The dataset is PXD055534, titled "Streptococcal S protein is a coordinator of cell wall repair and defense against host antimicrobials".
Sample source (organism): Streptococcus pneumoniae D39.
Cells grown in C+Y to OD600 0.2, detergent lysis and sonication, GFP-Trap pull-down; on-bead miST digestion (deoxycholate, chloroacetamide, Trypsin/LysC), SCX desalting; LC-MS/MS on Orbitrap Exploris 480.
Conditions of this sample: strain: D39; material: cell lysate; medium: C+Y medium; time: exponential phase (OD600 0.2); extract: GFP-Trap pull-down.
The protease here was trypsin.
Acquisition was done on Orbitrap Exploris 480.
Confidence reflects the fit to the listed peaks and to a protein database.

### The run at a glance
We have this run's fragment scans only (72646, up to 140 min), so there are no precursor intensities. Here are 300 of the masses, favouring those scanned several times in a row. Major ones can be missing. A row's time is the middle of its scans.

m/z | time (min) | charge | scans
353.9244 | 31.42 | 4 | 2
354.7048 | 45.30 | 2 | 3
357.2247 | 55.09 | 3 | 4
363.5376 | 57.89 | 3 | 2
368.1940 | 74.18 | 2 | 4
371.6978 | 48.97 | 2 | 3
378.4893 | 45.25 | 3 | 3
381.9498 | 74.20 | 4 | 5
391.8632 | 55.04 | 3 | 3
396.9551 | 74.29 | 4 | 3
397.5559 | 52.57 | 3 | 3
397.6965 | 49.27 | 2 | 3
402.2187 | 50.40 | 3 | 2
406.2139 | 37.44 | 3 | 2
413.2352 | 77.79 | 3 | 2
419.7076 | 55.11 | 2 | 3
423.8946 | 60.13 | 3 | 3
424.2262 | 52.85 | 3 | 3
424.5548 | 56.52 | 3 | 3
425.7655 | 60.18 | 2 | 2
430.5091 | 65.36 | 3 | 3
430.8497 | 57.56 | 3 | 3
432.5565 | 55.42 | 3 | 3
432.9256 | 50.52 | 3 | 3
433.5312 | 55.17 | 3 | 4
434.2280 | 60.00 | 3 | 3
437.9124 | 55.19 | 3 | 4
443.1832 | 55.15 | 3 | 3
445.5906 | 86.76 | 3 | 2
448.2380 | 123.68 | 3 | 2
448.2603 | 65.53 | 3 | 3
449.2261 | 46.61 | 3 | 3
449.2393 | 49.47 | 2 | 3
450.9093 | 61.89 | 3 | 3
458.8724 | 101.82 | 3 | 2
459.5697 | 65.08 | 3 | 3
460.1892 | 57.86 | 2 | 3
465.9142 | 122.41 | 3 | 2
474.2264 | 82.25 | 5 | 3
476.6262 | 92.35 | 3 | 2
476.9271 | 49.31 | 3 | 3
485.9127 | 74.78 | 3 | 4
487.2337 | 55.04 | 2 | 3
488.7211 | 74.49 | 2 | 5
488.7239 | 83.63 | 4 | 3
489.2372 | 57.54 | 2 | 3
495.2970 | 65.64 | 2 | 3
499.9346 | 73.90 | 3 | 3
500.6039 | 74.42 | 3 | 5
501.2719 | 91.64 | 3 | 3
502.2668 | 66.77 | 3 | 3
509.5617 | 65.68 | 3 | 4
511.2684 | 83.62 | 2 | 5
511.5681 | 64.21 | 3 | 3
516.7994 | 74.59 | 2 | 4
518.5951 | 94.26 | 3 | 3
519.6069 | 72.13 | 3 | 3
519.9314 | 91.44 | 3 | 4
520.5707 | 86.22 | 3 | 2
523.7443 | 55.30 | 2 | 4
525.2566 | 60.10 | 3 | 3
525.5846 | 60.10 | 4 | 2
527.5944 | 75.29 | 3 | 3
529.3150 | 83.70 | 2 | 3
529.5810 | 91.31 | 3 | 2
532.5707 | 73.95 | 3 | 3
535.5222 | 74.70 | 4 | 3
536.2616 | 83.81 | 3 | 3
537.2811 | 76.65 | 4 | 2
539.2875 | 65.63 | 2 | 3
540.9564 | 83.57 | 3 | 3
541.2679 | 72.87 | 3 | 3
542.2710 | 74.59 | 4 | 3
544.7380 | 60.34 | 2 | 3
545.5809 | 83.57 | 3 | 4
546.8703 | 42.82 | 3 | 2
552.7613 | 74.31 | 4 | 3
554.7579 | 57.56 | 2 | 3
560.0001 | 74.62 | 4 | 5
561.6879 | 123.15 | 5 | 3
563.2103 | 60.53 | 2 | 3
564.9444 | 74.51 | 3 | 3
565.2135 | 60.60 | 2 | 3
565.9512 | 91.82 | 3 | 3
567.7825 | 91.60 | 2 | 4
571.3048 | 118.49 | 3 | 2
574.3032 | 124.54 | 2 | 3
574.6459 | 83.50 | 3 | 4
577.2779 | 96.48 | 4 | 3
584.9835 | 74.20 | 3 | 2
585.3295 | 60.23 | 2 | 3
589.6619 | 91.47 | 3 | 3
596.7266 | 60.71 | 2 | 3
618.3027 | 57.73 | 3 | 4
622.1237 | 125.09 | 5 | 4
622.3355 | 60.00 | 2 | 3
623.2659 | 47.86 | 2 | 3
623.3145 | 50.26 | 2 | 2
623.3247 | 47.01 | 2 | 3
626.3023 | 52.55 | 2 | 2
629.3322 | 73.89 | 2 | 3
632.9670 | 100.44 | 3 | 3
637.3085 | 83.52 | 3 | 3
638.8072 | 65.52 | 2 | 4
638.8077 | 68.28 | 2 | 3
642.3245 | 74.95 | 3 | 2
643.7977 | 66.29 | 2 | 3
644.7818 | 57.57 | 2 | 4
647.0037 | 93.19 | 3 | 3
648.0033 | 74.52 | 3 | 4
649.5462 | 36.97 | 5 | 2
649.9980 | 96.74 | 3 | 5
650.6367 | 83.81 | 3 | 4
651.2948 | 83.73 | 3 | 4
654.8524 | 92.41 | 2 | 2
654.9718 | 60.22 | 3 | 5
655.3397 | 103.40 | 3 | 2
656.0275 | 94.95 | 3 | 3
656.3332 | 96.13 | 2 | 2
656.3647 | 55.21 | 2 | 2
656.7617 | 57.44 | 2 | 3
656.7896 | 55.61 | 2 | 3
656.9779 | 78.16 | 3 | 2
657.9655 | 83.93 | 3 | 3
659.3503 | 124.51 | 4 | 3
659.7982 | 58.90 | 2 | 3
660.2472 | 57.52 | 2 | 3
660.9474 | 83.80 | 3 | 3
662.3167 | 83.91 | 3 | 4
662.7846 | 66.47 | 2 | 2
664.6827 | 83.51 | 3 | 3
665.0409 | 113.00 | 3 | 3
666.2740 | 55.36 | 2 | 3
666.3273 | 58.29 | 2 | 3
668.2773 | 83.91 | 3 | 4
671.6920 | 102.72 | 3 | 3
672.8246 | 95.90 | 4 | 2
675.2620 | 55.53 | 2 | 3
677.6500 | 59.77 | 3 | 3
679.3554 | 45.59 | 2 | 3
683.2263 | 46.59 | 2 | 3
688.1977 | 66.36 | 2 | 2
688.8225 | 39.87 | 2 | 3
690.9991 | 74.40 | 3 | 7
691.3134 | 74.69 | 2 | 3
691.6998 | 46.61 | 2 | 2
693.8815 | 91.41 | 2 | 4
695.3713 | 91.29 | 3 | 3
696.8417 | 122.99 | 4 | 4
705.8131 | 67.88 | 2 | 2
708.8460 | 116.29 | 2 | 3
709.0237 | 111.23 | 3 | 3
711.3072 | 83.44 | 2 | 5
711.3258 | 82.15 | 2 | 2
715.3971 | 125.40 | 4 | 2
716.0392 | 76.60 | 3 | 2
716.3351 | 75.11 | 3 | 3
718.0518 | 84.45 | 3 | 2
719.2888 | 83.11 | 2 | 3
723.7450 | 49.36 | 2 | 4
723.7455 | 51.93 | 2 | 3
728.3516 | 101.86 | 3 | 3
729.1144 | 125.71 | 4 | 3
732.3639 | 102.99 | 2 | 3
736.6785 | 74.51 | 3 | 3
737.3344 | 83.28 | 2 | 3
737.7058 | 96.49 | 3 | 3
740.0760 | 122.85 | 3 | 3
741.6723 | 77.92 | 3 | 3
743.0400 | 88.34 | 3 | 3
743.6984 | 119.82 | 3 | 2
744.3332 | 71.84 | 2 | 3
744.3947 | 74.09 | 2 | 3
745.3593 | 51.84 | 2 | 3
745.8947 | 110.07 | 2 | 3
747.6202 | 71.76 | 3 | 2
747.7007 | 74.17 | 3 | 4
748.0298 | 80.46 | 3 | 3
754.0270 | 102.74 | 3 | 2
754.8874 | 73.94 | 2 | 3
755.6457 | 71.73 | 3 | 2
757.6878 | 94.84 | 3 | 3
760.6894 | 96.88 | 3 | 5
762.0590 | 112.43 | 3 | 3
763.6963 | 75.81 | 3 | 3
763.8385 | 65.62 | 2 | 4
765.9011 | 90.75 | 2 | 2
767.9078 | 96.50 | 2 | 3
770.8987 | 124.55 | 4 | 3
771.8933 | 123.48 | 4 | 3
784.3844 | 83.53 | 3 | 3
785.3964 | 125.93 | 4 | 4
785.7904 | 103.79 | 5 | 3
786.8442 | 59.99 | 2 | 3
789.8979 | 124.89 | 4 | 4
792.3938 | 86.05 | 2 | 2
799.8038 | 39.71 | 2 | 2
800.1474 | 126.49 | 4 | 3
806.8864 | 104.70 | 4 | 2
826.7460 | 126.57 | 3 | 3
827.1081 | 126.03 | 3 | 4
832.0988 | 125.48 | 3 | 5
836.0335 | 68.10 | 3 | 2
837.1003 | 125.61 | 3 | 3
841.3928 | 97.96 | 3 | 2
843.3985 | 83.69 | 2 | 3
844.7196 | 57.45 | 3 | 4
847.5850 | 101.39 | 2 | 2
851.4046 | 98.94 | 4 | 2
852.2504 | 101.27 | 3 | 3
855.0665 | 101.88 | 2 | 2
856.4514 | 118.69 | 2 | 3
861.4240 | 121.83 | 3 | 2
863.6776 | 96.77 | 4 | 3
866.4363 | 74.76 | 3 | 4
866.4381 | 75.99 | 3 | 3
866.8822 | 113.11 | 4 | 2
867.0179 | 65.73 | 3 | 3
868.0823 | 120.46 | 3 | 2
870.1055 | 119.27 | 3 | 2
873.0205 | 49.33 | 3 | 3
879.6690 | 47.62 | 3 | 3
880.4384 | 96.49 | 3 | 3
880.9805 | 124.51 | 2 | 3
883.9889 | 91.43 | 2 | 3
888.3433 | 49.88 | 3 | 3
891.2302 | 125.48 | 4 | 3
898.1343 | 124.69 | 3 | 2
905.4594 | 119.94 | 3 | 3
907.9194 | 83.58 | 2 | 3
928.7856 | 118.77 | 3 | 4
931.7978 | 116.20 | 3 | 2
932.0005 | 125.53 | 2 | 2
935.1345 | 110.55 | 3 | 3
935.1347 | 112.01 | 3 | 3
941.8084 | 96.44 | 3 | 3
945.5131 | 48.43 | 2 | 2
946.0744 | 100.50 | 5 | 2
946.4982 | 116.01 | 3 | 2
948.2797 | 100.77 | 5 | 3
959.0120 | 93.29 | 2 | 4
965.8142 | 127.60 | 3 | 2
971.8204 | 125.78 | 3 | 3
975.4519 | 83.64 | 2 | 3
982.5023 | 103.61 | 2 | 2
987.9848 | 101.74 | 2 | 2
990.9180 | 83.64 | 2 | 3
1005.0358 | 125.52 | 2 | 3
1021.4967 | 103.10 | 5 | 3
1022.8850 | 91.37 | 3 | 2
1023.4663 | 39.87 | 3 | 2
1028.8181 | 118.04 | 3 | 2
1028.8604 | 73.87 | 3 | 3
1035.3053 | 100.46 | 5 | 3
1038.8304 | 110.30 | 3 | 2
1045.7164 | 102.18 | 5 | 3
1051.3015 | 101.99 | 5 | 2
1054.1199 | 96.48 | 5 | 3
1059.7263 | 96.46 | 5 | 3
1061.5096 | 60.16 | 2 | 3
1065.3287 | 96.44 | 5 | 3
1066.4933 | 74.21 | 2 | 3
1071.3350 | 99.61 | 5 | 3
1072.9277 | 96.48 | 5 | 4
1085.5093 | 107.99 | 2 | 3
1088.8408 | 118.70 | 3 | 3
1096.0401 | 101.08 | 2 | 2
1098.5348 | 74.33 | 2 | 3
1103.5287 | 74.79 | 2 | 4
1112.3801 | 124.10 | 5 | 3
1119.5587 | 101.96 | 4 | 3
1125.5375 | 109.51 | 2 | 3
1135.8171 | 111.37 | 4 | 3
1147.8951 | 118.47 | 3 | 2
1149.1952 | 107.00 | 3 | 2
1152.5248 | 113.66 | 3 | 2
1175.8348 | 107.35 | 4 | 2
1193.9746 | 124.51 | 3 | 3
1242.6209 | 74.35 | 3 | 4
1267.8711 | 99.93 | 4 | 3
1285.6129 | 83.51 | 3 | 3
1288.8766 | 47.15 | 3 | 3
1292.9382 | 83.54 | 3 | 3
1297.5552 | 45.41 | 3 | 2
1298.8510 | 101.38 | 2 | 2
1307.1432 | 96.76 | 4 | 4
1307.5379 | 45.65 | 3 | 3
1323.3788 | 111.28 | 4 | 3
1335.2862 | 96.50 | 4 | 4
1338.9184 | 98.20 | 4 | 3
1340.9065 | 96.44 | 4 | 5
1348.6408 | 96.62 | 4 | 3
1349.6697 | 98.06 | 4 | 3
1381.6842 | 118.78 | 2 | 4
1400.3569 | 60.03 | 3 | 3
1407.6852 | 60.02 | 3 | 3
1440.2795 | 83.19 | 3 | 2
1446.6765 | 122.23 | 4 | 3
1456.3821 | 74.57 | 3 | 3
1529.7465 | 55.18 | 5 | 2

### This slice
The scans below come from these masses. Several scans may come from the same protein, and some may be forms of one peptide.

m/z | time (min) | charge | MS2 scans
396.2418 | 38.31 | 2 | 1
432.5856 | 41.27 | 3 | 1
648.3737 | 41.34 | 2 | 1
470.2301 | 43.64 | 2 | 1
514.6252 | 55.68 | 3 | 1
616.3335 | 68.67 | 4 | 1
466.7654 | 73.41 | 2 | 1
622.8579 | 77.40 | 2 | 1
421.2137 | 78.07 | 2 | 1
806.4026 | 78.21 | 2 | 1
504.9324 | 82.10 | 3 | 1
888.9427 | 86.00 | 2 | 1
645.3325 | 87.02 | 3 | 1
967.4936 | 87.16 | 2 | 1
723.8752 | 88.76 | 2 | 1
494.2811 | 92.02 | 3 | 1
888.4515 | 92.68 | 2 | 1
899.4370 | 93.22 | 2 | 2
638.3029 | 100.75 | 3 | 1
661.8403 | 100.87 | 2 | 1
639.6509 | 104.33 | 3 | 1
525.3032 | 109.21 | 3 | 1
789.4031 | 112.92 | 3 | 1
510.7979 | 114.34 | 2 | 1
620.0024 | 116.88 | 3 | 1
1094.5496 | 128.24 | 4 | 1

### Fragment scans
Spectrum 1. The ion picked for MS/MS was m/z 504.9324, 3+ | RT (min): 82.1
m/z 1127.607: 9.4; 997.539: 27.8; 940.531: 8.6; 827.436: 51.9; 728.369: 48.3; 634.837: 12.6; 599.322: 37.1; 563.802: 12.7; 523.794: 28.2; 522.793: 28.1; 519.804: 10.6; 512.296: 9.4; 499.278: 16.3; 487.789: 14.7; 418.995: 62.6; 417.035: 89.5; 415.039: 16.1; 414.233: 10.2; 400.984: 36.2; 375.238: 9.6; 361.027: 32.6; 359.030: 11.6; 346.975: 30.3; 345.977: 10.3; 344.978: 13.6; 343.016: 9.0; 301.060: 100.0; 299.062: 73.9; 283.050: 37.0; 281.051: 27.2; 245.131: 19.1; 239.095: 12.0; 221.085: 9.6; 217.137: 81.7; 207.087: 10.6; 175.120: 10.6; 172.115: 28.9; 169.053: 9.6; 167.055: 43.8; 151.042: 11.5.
Interpreted peaks:
- a2, 217.137
- y7, 827.436
- y6, 728.369
- y5, 599.322
- y9, 997.539
- b2, 245.131
- y9^2, 499.278
- y10^2, 563.802
- y12^2, 634.837
- y1, 175.120
- y3, 375.238
- y4, 512.296
- y8, 940.531
Candidates, best first:
1. MLAAEGLVESHSIR, very high

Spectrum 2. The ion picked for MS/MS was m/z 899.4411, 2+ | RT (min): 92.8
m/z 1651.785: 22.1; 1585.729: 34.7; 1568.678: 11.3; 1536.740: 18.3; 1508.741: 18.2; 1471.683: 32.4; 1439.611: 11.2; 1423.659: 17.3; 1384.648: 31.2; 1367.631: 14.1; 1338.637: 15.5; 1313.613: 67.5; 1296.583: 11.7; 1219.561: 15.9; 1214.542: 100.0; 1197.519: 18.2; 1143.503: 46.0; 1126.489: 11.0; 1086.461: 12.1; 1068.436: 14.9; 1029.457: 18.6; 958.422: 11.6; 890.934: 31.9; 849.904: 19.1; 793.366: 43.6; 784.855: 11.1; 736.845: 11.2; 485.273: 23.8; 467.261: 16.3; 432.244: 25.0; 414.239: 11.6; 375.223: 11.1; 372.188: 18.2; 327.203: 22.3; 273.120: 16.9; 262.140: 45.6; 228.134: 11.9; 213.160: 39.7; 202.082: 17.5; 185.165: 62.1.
Interpreted peaks:
- y11, 1214.542
- y12, 1313.613
- a2, 185.165
- y10, 1143.503
- y2, 262.140
- y15^2, 793.366
- b2, 213.160
- y15, 1585.729
- y14, 1471.683
- precursor-NH3^2, 890.934
- y13, 1384.648
- y4, 432.244
- b5, 485.273
- b3, 327.203
- b16, 1651.785
- y16^2, 849.904
- y9, 1029.457
- b15, 1536.740
- a15, 1508.741
- int(NSAV), 372.188
- y11-NH3, 1197.519
- int(NS), 202.082
- b14, 1423.659
- int(NSA), 273.120
- b5-H2O, 467.261
- b12, 1219.561
- y13-NH3, 1367.631
- int(LN), 228.134
- y12-NH3, 1296.583
- b4, 414.239
- y8, 958.422
- y15-NH3^2, 784.855
- y3, 375.223
- y10-NH3, 1126.489
Candidates, best first:
1. VLNSAVANAENNFGLDK with a sodium ion in place of a proton (+21.982 Da); the site is not settled, high

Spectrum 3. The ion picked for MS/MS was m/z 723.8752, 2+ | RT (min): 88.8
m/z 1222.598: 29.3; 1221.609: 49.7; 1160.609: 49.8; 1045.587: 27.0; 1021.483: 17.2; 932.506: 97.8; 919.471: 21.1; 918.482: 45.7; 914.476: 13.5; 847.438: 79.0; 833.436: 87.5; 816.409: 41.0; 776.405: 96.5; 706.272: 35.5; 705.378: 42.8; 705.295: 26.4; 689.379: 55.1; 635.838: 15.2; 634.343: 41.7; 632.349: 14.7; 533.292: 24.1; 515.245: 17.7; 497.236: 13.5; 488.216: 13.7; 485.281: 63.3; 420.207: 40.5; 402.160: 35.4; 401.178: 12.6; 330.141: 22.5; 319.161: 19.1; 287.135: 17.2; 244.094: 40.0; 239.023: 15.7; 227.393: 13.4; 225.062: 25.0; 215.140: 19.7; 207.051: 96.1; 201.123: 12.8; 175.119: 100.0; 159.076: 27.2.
Interpreted peaks:
- y9, 932.506
- y8, 833.436
- y11, 1160.609
- y7, 705.378
- y6, 634.343
- y8-NH3, 816.409
- y4, 420.207
- int(QD), 244.094
- b4, 402.160
- b2, 159.076
- y10, 1045.587
- y5, 533.292
- int(TL), 215.140
- y3, 319.161
- b5, 515.245
- b3, 287.135
- y12-H2O^2, 635.838
- b5-H2O, 497.236
Candidates, best first:
1. SAQDLVQATLTGDK, very high

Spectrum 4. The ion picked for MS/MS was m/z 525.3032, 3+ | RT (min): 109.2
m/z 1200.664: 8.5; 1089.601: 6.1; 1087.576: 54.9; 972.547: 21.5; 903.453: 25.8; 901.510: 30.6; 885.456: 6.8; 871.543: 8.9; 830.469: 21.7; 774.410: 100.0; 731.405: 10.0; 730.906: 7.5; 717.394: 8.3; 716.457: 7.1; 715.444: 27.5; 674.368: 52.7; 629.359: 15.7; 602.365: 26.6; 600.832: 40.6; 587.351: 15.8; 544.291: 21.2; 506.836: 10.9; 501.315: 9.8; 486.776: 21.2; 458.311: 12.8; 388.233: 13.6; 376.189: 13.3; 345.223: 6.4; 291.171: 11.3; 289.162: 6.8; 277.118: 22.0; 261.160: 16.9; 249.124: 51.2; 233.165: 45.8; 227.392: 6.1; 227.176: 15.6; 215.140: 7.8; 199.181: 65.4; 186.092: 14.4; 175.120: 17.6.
Interpreted peaks:
- a2, 199.181
- y10, 1087.576
- y12^2, 674.368
- int(LF-CO), 233.165
- y11^2, 600.832
- y8, 901.510
- y6, 715.444
- y7, 830.469
- y9, 972.547
- y9^2, 486.776
- y10^2, 544.291
- y1, 175.120
- int(LF), 261.160
- y5, 587.351
- b2, 227.176
- int(FLD), 376.189
- y4, 458.311
- y13^2 M+1, 731.405
- y11, 1200.664
- y13^2, 730.906
- y3, 345.223
Candidates, best first:
1. ILFLDAADKELVAR, very high

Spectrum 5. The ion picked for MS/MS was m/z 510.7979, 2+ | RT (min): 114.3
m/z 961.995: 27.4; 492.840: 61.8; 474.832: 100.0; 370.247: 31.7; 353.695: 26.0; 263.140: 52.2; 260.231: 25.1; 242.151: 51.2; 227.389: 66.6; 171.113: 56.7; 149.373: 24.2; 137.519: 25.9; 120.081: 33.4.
Interpreted peaks:
- b2, 171.113
- y2, 263.140
- b3, 242.151
- Imm-F, 120.081
- int(AGKL), 370.247
Candidates, best first:
1. LGAFAGKLPF, moderate

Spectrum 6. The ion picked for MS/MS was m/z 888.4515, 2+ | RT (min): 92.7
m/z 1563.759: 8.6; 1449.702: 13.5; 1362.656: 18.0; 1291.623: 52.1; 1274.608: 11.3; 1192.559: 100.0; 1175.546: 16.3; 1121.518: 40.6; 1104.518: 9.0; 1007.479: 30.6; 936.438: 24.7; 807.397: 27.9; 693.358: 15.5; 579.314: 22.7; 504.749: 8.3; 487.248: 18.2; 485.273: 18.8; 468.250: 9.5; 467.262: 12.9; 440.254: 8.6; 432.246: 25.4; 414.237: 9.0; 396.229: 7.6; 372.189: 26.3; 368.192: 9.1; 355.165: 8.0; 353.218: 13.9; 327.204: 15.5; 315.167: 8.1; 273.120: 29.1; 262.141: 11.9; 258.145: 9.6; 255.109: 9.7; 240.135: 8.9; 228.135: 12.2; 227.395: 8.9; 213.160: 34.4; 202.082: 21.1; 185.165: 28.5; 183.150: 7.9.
Compared with scan 2, the neutral mass is about 21.98 Da lighter. Recurring here: that scan's b2, b3, b4, b5, y2 and y4. Shifted by that mass: scan 2's y8 to 936.438, y9 to 1007.479, y10 to 1121.518, y11 to 1192.559, y12 to 1291.623.
Interpreted peaks:
- y11, 1192.559
- y12, 1291.623
- y10, 1121.518
- b2, 213.160
- y9, 1007.479
- int(NSA), 273.120
- a2, 185.165
- y7, 807.397
- int(NSAV), 372.189
- y4, 432.246
- y8, 936.438
- y5, 579.314
- int(NS), 202.082
- b5, 485.273
- y13, 1362.656
- y11-NH3, 1175.546
- b3, 327.204
- y6, 693.358
- y14, 1449.702
- b5-H2O, 467.262
- int(LN), 228.135
- y2, 262.141
- y12-NH3, 1274.608
- int(NSA-H2O), 255.109
- int(SAV), 258.145
- b5-NH3, 468.250
- b4, 414.237
- int(SAV-H2O), 240.135
- y15, 1563.759
- int(LNS), 315.167
- b4-H2O, 396.229
Candidates, best first:
1. VLNSAVANAENNFGLDK, very high

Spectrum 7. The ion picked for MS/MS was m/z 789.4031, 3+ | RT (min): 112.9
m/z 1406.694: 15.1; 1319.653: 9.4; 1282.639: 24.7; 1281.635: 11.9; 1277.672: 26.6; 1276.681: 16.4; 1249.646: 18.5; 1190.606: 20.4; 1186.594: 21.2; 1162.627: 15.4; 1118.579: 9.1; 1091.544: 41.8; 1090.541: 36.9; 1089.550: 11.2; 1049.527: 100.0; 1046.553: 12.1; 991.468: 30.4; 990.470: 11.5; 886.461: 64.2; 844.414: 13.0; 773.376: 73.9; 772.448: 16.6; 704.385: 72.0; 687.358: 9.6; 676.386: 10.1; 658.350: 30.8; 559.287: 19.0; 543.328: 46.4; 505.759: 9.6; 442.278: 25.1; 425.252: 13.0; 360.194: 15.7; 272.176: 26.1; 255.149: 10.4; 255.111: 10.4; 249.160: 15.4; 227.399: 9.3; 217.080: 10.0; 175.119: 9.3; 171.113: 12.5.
Interpreted peaks:
- y9, 1049.527
- y7, 773.376
- y8, 886.461
- y5, 543.328
- y6, 658.350
- y4, 442.278
- b12-H2O, 1186.594
- b5-H2O, 559.287
- y11, 1249.646
- b3-H2O, 360.194
- y10, 1162.627
- y4-NH3, 425.252
- b8-NH3, 844.414
- int(GI), 171.113
- int(DT), 217.080
- y1, 175.119
Candidates, best first:
1. YTIAQGNLANASIYIDDTPGIR, high

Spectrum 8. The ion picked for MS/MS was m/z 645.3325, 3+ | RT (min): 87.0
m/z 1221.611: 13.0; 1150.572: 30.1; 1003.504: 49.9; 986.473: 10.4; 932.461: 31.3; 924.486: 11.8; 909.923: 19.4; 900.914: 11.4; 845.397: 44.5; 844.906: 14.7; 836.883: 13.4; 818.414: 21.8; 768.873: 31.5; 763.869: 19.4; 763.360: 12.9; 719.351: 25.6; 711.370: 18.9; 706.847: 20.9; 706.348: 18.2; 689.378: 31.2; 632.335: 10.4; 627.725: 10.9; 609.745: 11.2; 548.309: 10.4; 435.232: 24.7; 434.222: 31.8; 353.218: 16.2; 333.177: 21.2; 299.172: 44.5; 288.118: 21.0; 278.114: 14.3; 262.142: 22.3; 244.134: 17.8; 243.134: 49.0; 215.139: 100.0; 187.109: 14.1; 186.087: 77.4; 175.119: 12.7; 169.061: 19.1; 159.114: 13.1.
Interpreted peaks:
- b2, 186.087
- y9, 1003.504
- b3, 299.172
- y14^2, 768.873
- y8, 932.461
- y6, 689.378
- y10, 1150.572
- y13^2, 719.351
- y7, 818.414
- int(SEA), 288.118
- b2-NH3, 169.061
- int(VS), 187.109
- int(VS-CO), 159.114
- y11, 1221.611
- y1, 175.119
- y9-NH3, 986.473
Candidates, best first:
1. ANLVVSEAFANEGPTMKR, very high

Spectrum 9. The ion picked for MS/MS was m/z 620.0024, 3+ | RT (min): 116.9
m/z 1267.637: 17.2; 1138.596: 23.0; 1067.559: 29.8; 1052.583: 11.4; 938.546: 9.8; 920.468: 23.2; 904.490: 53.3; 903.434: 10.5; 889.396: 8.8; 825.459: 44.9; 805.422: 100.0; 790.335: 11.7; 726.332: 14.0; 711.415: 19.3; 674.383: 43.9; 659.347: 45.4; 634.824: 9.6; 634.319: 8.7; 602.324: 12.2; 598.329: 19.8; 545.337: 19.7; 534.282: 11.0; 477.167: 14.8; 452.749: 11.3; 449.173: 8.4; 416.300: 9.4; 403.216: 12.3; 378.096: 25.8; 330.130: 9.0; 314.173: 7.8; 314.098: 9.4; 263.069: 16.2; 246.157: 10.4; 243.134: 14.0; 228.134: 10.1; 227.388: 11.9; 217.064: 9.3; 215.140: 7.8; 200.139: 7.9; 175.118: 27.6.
Interpreted peaks:
- y6, 659.347
- b7, 825.459
- y1, 175.118
- y8, 920.468
- b5, 598.329
- b6, 711.415
- y5, 602.324
- b9, 1052.583
- y8-NH3, 903.434
- y2, 246.157
- b2, 228.134
- b8, 938.546
- a2, 200.139
- int(LEA), 314.173
Candidates, best first:
1. NIRDVLNLNFGNLEAR, moderate
2. NIRDVLNINFGNLEAR, very low
These differ only by I and L, which have the same mass.

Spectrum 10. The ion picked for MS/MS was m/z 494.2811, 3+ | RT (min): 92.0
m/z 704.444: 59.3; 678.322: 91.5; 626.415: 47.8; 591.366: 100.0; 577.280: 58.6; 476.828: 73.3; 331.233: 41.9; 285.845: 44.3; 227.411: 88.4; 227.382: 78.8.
Interpreted peaks:
- b5, 591.366
- y8, 678.322
- b6, 704.444
- y7, 577.280
Candidates, best first:
1. QLHLVIVTGMGGAGK, high

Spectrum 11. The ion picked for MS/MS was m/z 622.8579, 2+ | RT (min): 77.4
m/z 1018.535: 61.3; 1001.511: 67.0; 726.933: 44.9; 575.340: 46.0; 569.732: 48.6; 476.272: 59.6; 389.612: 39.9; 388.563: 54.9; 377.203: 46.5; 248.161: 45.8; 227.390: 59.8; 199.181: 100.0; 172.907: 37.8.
Interpreted peaks:
- a2, 199.181
- y9-NH3, 1001.511
- y9, 1018.535
- y4, 476.272
- y3, 377.203
- y5, 575.340
- y2, 248.161
Candidates, best first:
1. LLQSDIVVETK, very high

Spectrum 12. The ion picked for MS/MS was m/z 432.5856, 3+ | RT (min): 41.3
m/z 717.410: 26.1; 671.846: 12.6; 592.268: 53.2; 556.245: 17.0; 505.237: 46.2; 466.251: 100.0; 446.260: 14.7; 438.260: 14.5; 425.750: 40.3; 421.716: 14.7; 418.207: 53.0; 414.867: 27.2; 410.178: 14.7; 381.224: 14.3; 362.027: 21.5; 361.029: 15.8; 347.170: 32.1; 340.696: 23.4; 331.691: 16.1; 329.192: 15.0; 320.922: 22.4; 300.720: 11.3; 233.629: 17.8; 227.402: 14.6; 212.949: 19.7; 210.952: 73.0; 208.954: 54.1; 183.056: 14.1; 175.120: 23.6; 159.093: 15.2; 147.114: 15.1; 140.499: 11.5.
Interpreted peaks:
- b4, 466.251
- b8^2, 425.750
- y7, 717.410
- b6^2, 340.696
- b4^2, 233.629
- b6-H2O^2, 331.691
- y1, 147.114
- b3, 329.192
- y4, 446.260
- a4, 438.260
- b7-H2O^2, 381.224
Candidates, best first:
1. RTAHITVAVAEK, very high

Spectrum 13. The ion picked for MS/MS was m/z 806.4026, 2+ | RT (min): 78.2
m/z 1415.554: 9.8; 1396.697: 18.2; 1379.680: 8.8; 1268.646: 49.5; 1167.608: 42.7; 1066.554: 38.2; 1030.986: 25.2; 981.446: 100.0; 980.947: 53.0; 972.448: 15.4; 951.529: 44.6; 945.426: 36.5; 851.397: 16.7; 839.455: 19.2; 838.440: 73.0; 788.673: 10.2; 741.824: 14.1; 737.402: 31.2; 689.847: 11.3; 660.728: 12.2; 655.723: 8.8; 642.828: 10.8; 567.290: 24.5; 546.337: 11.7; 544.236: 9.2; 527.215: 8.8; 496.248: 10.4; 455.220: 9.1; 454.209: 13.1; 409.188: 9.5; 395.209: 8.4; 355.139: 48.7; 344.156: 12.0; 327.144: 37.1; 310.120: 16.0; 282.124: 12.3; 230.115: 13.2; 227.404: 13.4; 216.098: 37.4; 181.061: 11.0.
Interpreted peaks:
- y8, 838.440
- y12, 1268.646
- y9, 951.529
- y11, 1167.608
- y10, 1066.554
- b2, 216.098
- y7, 737.402
- y5, 567.290
- y13, 1396.697
- int(QT), 230.115
- b3, 344.156
- y13-H2O^2, 689.847
- y4, 496.248
- y13-NH3, 1379.680
- y3, 395.209
Candidates, best first:
1. SQQTTDITGIATGYR, very high

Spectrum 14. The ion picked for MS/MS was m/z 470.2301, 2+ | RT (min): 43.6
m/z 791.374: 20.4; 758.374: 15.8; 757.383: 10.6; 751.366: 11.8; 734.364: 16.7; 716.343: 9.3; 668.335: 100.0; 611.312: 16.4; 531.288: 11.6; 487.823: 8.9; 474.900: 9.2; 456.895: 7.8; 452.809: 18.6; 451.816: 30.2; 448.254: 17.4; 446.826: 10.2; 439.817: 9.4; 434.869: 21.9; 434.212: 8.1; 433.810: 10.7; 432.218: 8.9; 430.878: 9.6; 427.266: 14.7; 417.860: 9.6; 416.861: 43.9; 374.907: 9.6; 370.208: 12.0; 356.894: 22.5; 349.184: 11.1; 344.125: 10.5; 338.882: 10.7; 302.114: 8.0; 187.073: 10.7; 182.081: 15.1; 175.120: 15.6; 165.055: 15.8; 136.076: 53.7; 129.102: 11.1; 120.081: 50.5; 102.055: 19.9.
Interpreted peaks:
- y6, 668.335
- Imm-Y, 136.076
- y4, 448.254
- y5, 611.312
- y1, 175.120
- y3, 349.184
Candidates, best first:
1. DGVGYVSSR, very high

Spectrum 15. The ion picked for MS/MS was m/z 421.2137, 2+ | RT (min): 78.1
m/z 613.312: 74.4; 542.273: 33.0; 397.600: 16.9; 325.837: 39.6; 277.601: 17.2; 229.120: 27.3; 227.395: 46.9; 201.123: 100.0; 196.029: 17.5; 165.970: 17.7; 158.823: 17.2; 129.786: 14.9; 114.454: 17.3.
Interpreted peaks:
- a2, 201.123
- y5, 613.312
- y4, 542.273
- b2, 229.120
Candidates, best first:
1. DLAFGYR, low

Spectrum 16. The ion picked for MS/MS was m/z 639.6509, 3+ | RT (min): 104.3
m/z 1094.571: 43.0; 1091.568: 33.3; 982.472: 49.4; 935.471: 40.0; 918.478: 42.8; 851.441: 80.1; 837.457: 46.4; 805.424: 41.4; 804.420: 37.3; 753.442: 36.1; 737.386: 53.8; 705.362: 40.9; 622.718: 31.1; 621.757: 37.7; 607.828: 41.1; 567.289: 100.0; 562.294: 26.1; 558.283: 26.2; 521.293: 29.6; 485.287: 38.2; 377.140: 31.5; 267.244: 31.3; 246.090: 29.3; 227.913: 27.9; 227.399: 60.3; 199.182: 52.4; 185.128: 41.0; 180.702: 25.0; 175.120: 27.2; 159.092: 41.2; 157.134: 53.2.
Interpreted peaks:
- y4, 567.289
- y7, 851.441
- y6, 737.386
- y8, 982.472
- b6, 705.362
- b8, 935.471
- b7, 804.420
- y1, 175.120
- b5, 558.283
Candidates, best first:
1. TKDNVFVMMNVATQYR, very high

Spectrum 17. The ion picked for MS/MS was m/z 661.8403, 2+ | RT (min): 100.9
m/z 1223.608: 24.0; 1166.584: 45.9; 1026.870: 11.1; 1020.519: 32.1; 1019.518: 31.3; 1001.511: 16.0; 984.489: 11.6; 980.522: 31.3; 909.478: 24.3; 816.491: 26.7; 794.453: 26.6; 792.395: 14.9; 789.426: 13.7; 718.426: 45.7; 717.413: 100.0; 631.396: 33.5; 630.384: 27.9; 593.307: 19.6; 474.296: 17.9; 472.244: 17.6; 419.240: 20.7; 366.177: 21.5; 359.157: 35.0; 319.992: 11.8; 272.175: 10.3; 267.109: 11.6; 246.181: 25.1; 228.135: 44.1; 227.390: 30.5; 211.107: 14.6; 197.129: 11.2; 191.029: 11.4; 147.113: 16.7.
Interpreted peaks:
- y10, 1166.584
- y5, 631.396
- y8, 980.522
- y6, 794.453
- y7, 909.478
- y11, 1223.608
- y3, 419.240
- y2, 272.175
Candidates, best first:
1. VGGEADYLVFPR, very high
Likely also present: VQVEHPVTEFVSGVDIVK, 3+, precursor 661.36. Ions: y1 147.113, b2 228.135, y2 246.181, y4 474.296, b5 593.307, y6 630.384, y7 717.413, b7 789.426, b9 1019.518

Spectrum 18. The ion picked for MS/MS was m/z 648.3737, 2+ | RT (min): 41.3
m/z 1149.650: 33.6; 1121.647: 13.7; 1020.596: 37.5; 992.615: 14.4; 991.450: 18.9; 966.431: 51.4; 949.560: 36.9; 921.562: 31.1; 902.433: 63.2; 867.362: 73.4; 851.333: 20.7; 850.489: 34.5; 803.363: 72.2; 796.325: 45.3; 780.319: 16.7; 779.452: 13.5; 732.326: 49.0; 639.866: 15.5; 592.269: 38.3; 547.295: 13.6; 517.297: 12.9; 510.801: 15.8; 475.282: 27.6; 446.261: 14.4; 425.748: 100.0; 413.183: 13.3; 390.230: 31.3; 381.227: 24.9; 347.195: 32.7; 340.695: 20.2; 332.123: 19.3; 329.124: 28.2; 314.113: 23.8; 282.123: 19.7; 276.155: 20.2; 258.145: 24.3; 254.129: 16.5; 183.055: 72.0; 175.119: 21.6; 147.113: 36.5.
Same neutral mass as scan 12, in a different charge state and at about the same time. The peaks in common include that scan's b6^2, b8^2, y1 and y4.
Interpreted peaks:
- b8^2, 425.748
- b10, 1020.596
- b9, 949.560
- y1, 147.113
- b8, 850.489
- y3, 347.195
- b7^2, 390.230
- a9, 921.562
- b9^2, 475.282
- b7-H2O^2, 381.227
- y2-H2O, 258.145
- y2, 276.155
- b6^2, 340.695
- b10^2, 510.801
- precursor-NH3^2, 639.866
- y4, 446.261
- b7, 779.452
- y5, 517.297
Candidates, best first:
1. RTAHITVAVAEK, very high

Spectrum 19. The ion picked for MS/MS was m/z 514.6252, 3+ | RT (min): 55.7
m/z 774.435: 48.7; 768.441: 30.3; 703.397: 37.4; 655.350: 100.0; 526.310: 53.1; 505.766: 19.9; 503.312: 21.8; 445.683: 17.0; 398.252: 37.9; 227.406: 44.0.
Interpreted peaks:
- b6, 655.350
- b5, 526.310
- y7, 774.435
- b4, 398.252
- y6, 703.397
- b7, 768.441
- y4, 503.312
Candidates, best first:
1. RVAAQELAEADKIK, high

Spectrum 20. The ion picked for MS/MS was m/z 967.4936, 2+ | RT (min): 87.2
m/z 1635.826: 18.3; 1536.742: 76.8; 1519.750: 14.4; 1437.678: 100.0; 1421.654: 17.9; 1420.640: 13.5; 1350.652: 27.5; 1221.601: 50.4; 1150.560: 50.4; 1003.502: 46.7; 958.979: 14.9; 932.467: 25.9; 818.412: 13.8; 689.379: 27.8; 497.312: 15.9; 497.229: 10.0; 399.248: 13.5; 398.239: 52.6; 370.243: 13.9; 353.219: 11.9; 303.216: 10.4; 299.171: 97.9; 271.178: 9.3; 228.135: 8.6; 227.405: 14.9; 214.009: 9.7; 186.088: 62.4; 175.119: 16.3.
The same neutral mass as scan 8, at another charge and at about the same time. Shared peaks include that scan's b3, y1, y6, y7, y8, y9, y10 and y11.
Interpreted peaks:
- y13, 1437.678
- b3, 299.171
- y14, 1536.742
- b2, 186.088
- b4, 398.239
- y10, 1150.560
- y11, 1221.601
- y9, 1003.502
- y6, 689.379
- y12, 1350.652
- y8, 932.467
- y15, 1635.826
- y13-NH3 M+1, 1421.654
- y1, 175.119
- b5, 497.312
- precursor-NH3^2, 958.979
- y14-NH3, 1519.750
- a4, 370.243
- y7, 818.412
- y13-NH3, 1420.640
- y2, 303.216
- a3, 271.178
- int(NL), 228.135
Candidates, best first:
1. ANLVVSEAFANEGPTMKR, very high

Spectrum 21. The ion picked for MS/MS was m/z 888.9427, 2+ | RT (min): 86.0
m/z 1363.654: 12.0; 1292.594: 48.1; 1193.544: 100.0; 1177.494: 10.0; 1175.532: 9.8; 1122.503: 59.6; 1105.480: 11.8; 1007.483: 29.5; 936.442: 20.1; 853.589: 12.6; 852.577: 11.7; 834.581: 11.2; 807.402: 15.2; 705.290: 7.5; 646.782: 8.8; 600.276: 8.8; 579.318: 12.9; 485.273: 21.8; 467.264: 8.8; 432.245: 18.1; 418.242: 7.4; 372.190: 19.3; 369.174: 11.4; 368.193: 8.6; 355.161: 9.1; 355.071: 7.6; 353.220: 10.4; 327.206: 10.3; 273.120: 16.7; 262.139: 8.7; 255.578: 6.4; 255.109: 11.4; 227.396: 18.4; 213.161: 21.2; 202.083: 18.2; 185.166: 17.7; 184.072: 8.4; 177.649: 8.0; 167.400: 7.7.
Compared with scan 6, the neutral mass is about 0.98 Da heavier. Recurring here: scan 6's b3, b5, y2, y4, y5, y7, y8 and y9. Shifted by that mass: that scan's y10 to 1122.503, y11 to 1193.544, y13 to 1363.654.
Interpreted peaks:
- y11, 1193.544
- y10, 1122.503
- y9, 1007.483
- b5, 485.273
- b2, 213.161
- y8, 936.442
- int(NSAV), 372.190
- int(NS), 202.083
- y4, 432.245
- a2, 185.166
- int(NSA), 273.120
- y7, 807.402
- y5, 579.318
- y13, 1363.654
- y10-NH3, 1105.480
- int(NSA-H2O), 255.109
- b3, 327.206
- y11-H2O, 1175.532
- b5-H2O, 467.264
- y2, 262.139
- int(NS-H2O), 184.072
Candidates, best first:
1. VLNSAVAN[Deamidated]AENNFGLDK, very high

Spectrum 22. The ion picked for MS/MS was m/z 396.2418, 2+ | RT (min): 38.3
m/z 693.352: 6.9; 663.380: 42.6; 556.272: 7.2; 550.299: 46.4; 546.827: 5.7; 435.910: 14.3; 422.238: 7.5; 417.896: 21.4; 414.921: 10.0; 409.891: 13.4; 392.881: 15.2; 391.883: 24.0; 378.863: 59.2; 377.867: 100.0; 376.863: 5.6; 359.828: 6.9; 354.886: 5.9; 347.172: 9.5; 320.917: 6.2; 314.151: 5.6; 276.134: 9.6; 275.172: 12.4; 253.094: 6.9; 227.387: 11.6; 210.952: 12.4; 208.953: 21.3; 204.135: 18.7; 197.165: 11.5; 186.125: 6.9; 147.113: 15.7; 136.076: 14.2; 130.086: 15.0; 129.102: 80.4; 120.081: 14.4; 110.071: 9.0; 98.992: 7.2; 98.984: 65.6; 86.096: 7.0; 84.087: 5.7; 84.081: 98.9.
Interpreted peaks:
- Imm-K-NH3, 84.081
- y1-H2O, 129.102
- y6, 550.299
- y7, 663.380
- y2, 204.135
- y1, 147.113
- y1-NH3, 130.086
- Imm-F, 120.081
- y3, 275.172
- int(GAF), 276.134
- int(GAFA), 347.172
- y4, 422.238
- Imm-L/I, 86.096
- y2-H2O, 186.125
Candidates, best first:
1. KLGAFAGK, very high

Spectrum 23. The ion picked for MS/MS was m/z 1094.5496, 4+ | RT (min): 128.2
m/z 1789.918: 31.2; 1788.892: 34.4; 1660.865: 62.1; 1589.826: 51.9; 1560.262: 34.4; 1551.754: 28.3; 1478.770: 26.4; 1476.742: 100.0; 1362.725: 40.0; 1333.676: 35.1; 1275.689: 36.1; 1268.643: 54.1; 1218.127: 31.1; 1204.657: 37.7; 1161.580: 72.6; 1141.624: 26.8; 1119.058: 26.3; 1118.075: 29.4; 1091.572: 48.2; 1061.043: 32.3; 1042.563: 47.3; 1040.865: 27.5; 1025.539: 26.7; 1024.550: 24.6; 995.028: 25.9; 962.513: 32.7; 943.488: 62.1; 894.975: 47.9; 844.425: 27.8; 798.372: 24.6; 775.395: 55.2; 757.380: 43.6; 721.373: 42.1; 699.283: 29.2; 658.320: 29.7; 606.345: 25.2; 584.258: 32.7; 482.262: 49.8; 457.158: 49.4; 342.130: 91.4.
Interpreted peaks:
- y13, 1476.742
- int(DPE), 342.130
- y21^2, 1161.580
- b9, 943.488
- y15, 1660.865
- b7, 775.395
- y23^2, 1268.643
- y14, 1589.826
- int(PAVVD), 482.262
- int(DPED), 457.158
- y9, 1091.572
- y16^2, 894.975
- b10, 1042.563
- b7-H2O, 757.380
- y6, 721.373
- y12, 1362.725
- y10, 1204.657
- y11, 1275.689
- y28^2, 1560.262
- int(PEDLE), 584.258
- y8, 962.513
- y22^2, 1218.127
- y20^2, 1118.075
- y28-NH3^2, 1551.754
- b11, 1141.624
- b10-NH3, 1025.539
- y18^2, 995.028
- y5, 606.345
- b10-H2O, 1024.550
Candidates, best first:
1. VVSIDFNPAVVDPEDLETLSDMTVQAINSALEQIDETTKK, very high

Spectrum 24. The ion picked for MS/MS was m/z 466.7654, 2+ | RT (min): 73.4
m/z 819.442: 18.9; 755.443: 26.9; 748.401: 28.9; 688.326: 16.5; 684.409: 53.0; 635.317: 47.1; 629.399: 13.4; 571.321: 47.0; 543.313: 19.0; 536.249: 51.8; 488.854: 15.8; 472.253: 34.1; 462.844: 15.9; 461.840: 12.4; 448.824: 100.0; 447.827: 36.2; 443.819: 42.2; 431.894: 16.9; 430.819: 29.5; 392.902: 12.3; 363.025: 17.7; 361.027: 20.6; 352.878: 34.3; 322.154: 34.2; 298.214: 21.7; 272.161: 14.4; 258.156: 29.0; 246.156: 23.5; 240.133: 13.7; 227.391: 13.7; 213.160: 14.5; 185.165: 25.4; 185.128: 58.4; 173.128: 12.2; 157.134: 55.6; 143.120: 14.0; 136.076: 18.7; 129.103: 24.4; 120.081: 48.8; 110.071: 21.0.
Interpreted peaks:
- b2, 185.128
- a2, 157.134
- y4, 536.249
- y5, 635.317
- y5-CH4SO, 571.321
- y2, 322.154
- y4-CH4SO, 472.253
- y2-CH4SO, 258.156
- y6, 748.401
- y7-CH4SO, 755.443
- b3, 298.214
- y7, 819.442
Candidates, best first:
1. LALVVDM[Oxidation]R, high

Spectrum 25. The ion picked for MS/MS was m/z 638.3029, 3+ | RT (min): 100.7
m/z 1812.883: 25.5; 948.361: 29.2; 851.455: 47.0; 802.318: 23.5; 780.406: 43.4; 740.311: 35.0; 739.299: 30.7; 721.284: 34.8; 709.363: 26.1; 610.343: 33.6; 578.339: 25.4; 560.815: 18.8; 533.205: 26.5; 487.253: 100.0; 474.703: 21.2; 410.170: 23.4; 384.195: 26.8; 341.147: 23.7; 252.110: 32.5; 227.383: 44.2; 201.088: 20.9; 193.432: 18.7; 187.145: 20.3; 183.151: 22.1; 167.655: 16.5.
Interpreted peaks:
- y8, 851.455
- y7, 780.406
- b8, 948.361
- b4, 533.205
- y6, 709.363
- y5, 578.339
- b3-CH4SO, 341.147
- b7-NH3, 802.318
Candidates, best first:
1. QM[Oxidation]EQSQAELAAMQFVGK as its M+1 isotope, high
2. QMEQSQSELAAMQFVGK as its M+1 isotope, very low
The fragments do not clearly separate these candidates.

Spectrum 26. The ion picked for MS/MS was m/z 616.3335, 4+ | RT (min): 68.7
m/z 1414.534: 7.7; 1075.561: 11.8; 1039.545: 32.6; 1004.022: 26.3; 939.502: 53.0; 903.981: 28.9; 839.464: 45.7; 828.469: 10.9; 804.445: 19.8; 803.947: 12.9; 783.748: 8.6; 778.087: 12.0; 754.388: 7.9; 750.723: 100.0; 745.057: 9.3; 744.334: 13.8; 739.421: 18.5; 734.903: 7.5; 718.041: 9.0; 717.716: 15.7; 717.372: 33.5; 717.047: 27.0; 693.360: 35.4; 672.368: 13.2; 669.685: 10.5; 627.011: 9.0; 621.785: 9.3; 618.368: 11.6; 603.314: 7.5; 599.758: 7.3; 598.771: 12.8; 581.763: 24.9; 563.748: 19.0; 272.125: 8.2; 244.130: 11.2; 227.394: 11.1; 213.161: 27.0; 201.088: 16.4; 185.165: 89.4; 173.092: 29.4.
Interpreted peaks:
- y21^3, 750.723
- a2, 185.165
- y17^2, 939.502
- y15^2, 839.464
- y19^3, 693.360
- y19^2, 1039.545
- int(TA), 173.092
- y16^2, 903.981
- b2, 213.161
- y20^3, 717.047
- y18^2, 1004.022
- y14^2 M+1, 804.445
- y13^2, 739.421
- int(AE), 201.088
- y14^2, 803.947
- int(KD), 244.130
- y8, 828.469
- y18^3, 669.685
- y22^3, 783.748
- int(AAE), 272.125
Candidates, best first:
1. IVTAAEAEAEKDRLHGVGIAQQR, very high

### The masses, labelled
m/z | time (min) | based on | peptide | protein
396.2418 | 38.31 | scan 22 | KLGAFAGK | SPD_0987
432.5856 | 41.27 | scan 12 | RTAHITVAVAEK | rplV
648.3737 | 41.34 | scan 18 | RTAHITVAVAEK | rplV
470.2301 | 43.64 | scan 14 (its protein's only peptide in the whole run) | DGVGYVSSR | tdk (rests on one peptide)
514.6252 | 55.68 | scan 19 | RVAAQELAEADKIK | Hypersensitive-induced reaction protein 4 (A0A0H2ZQC2)
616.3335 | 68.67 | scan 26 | IVTAAEAEAEKDRLHGVGIAQQR | Hypersensitive-induced reaction protein 4 (A0A0H2ZQC2)
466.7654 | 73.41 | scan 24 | LALVVDM[Oxidation]R | SPD_1396 (or a close relative)
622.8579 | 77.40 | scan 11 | LLQSDIVVETK | Hypersensitive-induced reaction protein 4 (A0A0H2ZQC2)
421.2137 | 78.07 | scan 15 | DLAFGYR (only a guess) | murB, if the peptide is right
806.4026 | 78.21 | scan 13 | SQQTTDITGIATGYR | dnaB
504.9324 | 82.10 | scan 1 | MLAAEGLVESHSIR | dnaB
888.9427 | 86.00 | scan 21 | VLNSAVAN[Deamidated]AENNFGLDK | rplV
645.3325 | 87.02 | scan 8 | ANLVVSEAFANEGPTMKR | rplV
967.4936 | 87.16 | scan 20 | ANLVVSEAFANEGPTMKR | rplV
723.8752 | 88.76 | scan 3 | SAQDLVQATLTGDK | SPD_0987
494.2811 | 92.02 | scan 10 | QLHLVIVTGMGGAGK | SPD_1396
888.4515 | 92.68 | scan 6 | VLNSAVANAENNFGLDK | rplV
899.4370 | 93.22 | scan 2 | VLNSAVANAENNFGLDK with a sodium ion in place of a proton (+21.982 Da) (unlocalised) | rplV
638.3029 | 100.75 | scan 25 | QM[Oxidation]EQSQAELAAMQFVGK as its M+1 isotope | SPD_0987
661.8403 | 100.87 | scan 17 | VGGEADYLVFPR | murB
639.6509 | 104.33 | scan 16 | TKDNVFVMMNVATQYR | Hypersensitive-induced reaction protein 4 (A0A0H2ZQC2)
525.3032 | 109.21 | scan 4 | ILFLDAADKELVAR | SPD_1396 (or a close relative)
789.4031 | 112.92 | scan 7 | YTIAQGNLANASIYIDDTPGIR | dnaB
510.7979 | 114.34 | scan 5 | LGAFAGKLPF (uncertain) | SPD_0987, if the peptide is right
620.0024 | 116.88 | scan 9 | NIRDVLNLNFGNLEAR (I or L uncertain) | dnaB
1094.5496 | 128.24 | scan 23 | VVSIDFNPAVVDPEDLETLSDMTVQAINSALEQIDETTKK | SPD_0987

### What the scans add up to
- Scans 1, 7, 9 and 13: 4 peptides of Replicative DNA helicase (dnaB, A0A0H2ZNF7). These scans cover residues 161-191, 251-264 and 276-297 of its 450 residues.
- Scans 2, 6, 8, 12, 18, 20 and 21: 3 peptides of Large ribosomal subunit protein uL22 (rplV, Q04MN1). These scans cover residues 54-88 and 103-114 of its 114 residues.
- Scans 3, 22, 23 and 25: 4 peptides of Nucleoid-associated protein SPD_0987 (SPD_0987, Q04KI6). These scans cover residues 17-47 and 49-96 of its 99 residues. Scan 5 may belong here too.
- Scans 4, 10 and 24: 3 peptides of Nucleotide-binding protein SPD_1396 (SPD_1396, Q04JI2). These scans cover residues 5-19, 58-65 and 90-103 of its 296 residues. 2 of the peptides could also come from a close relative.
- Scans 11, 16, 19 and 26: 4 peptides of Hypersensitive-induced reaction protein 4 (SPD_1984, A0A0H2ZQC2). These scans cover residues 68-94 and 188-224 of its 299 residues.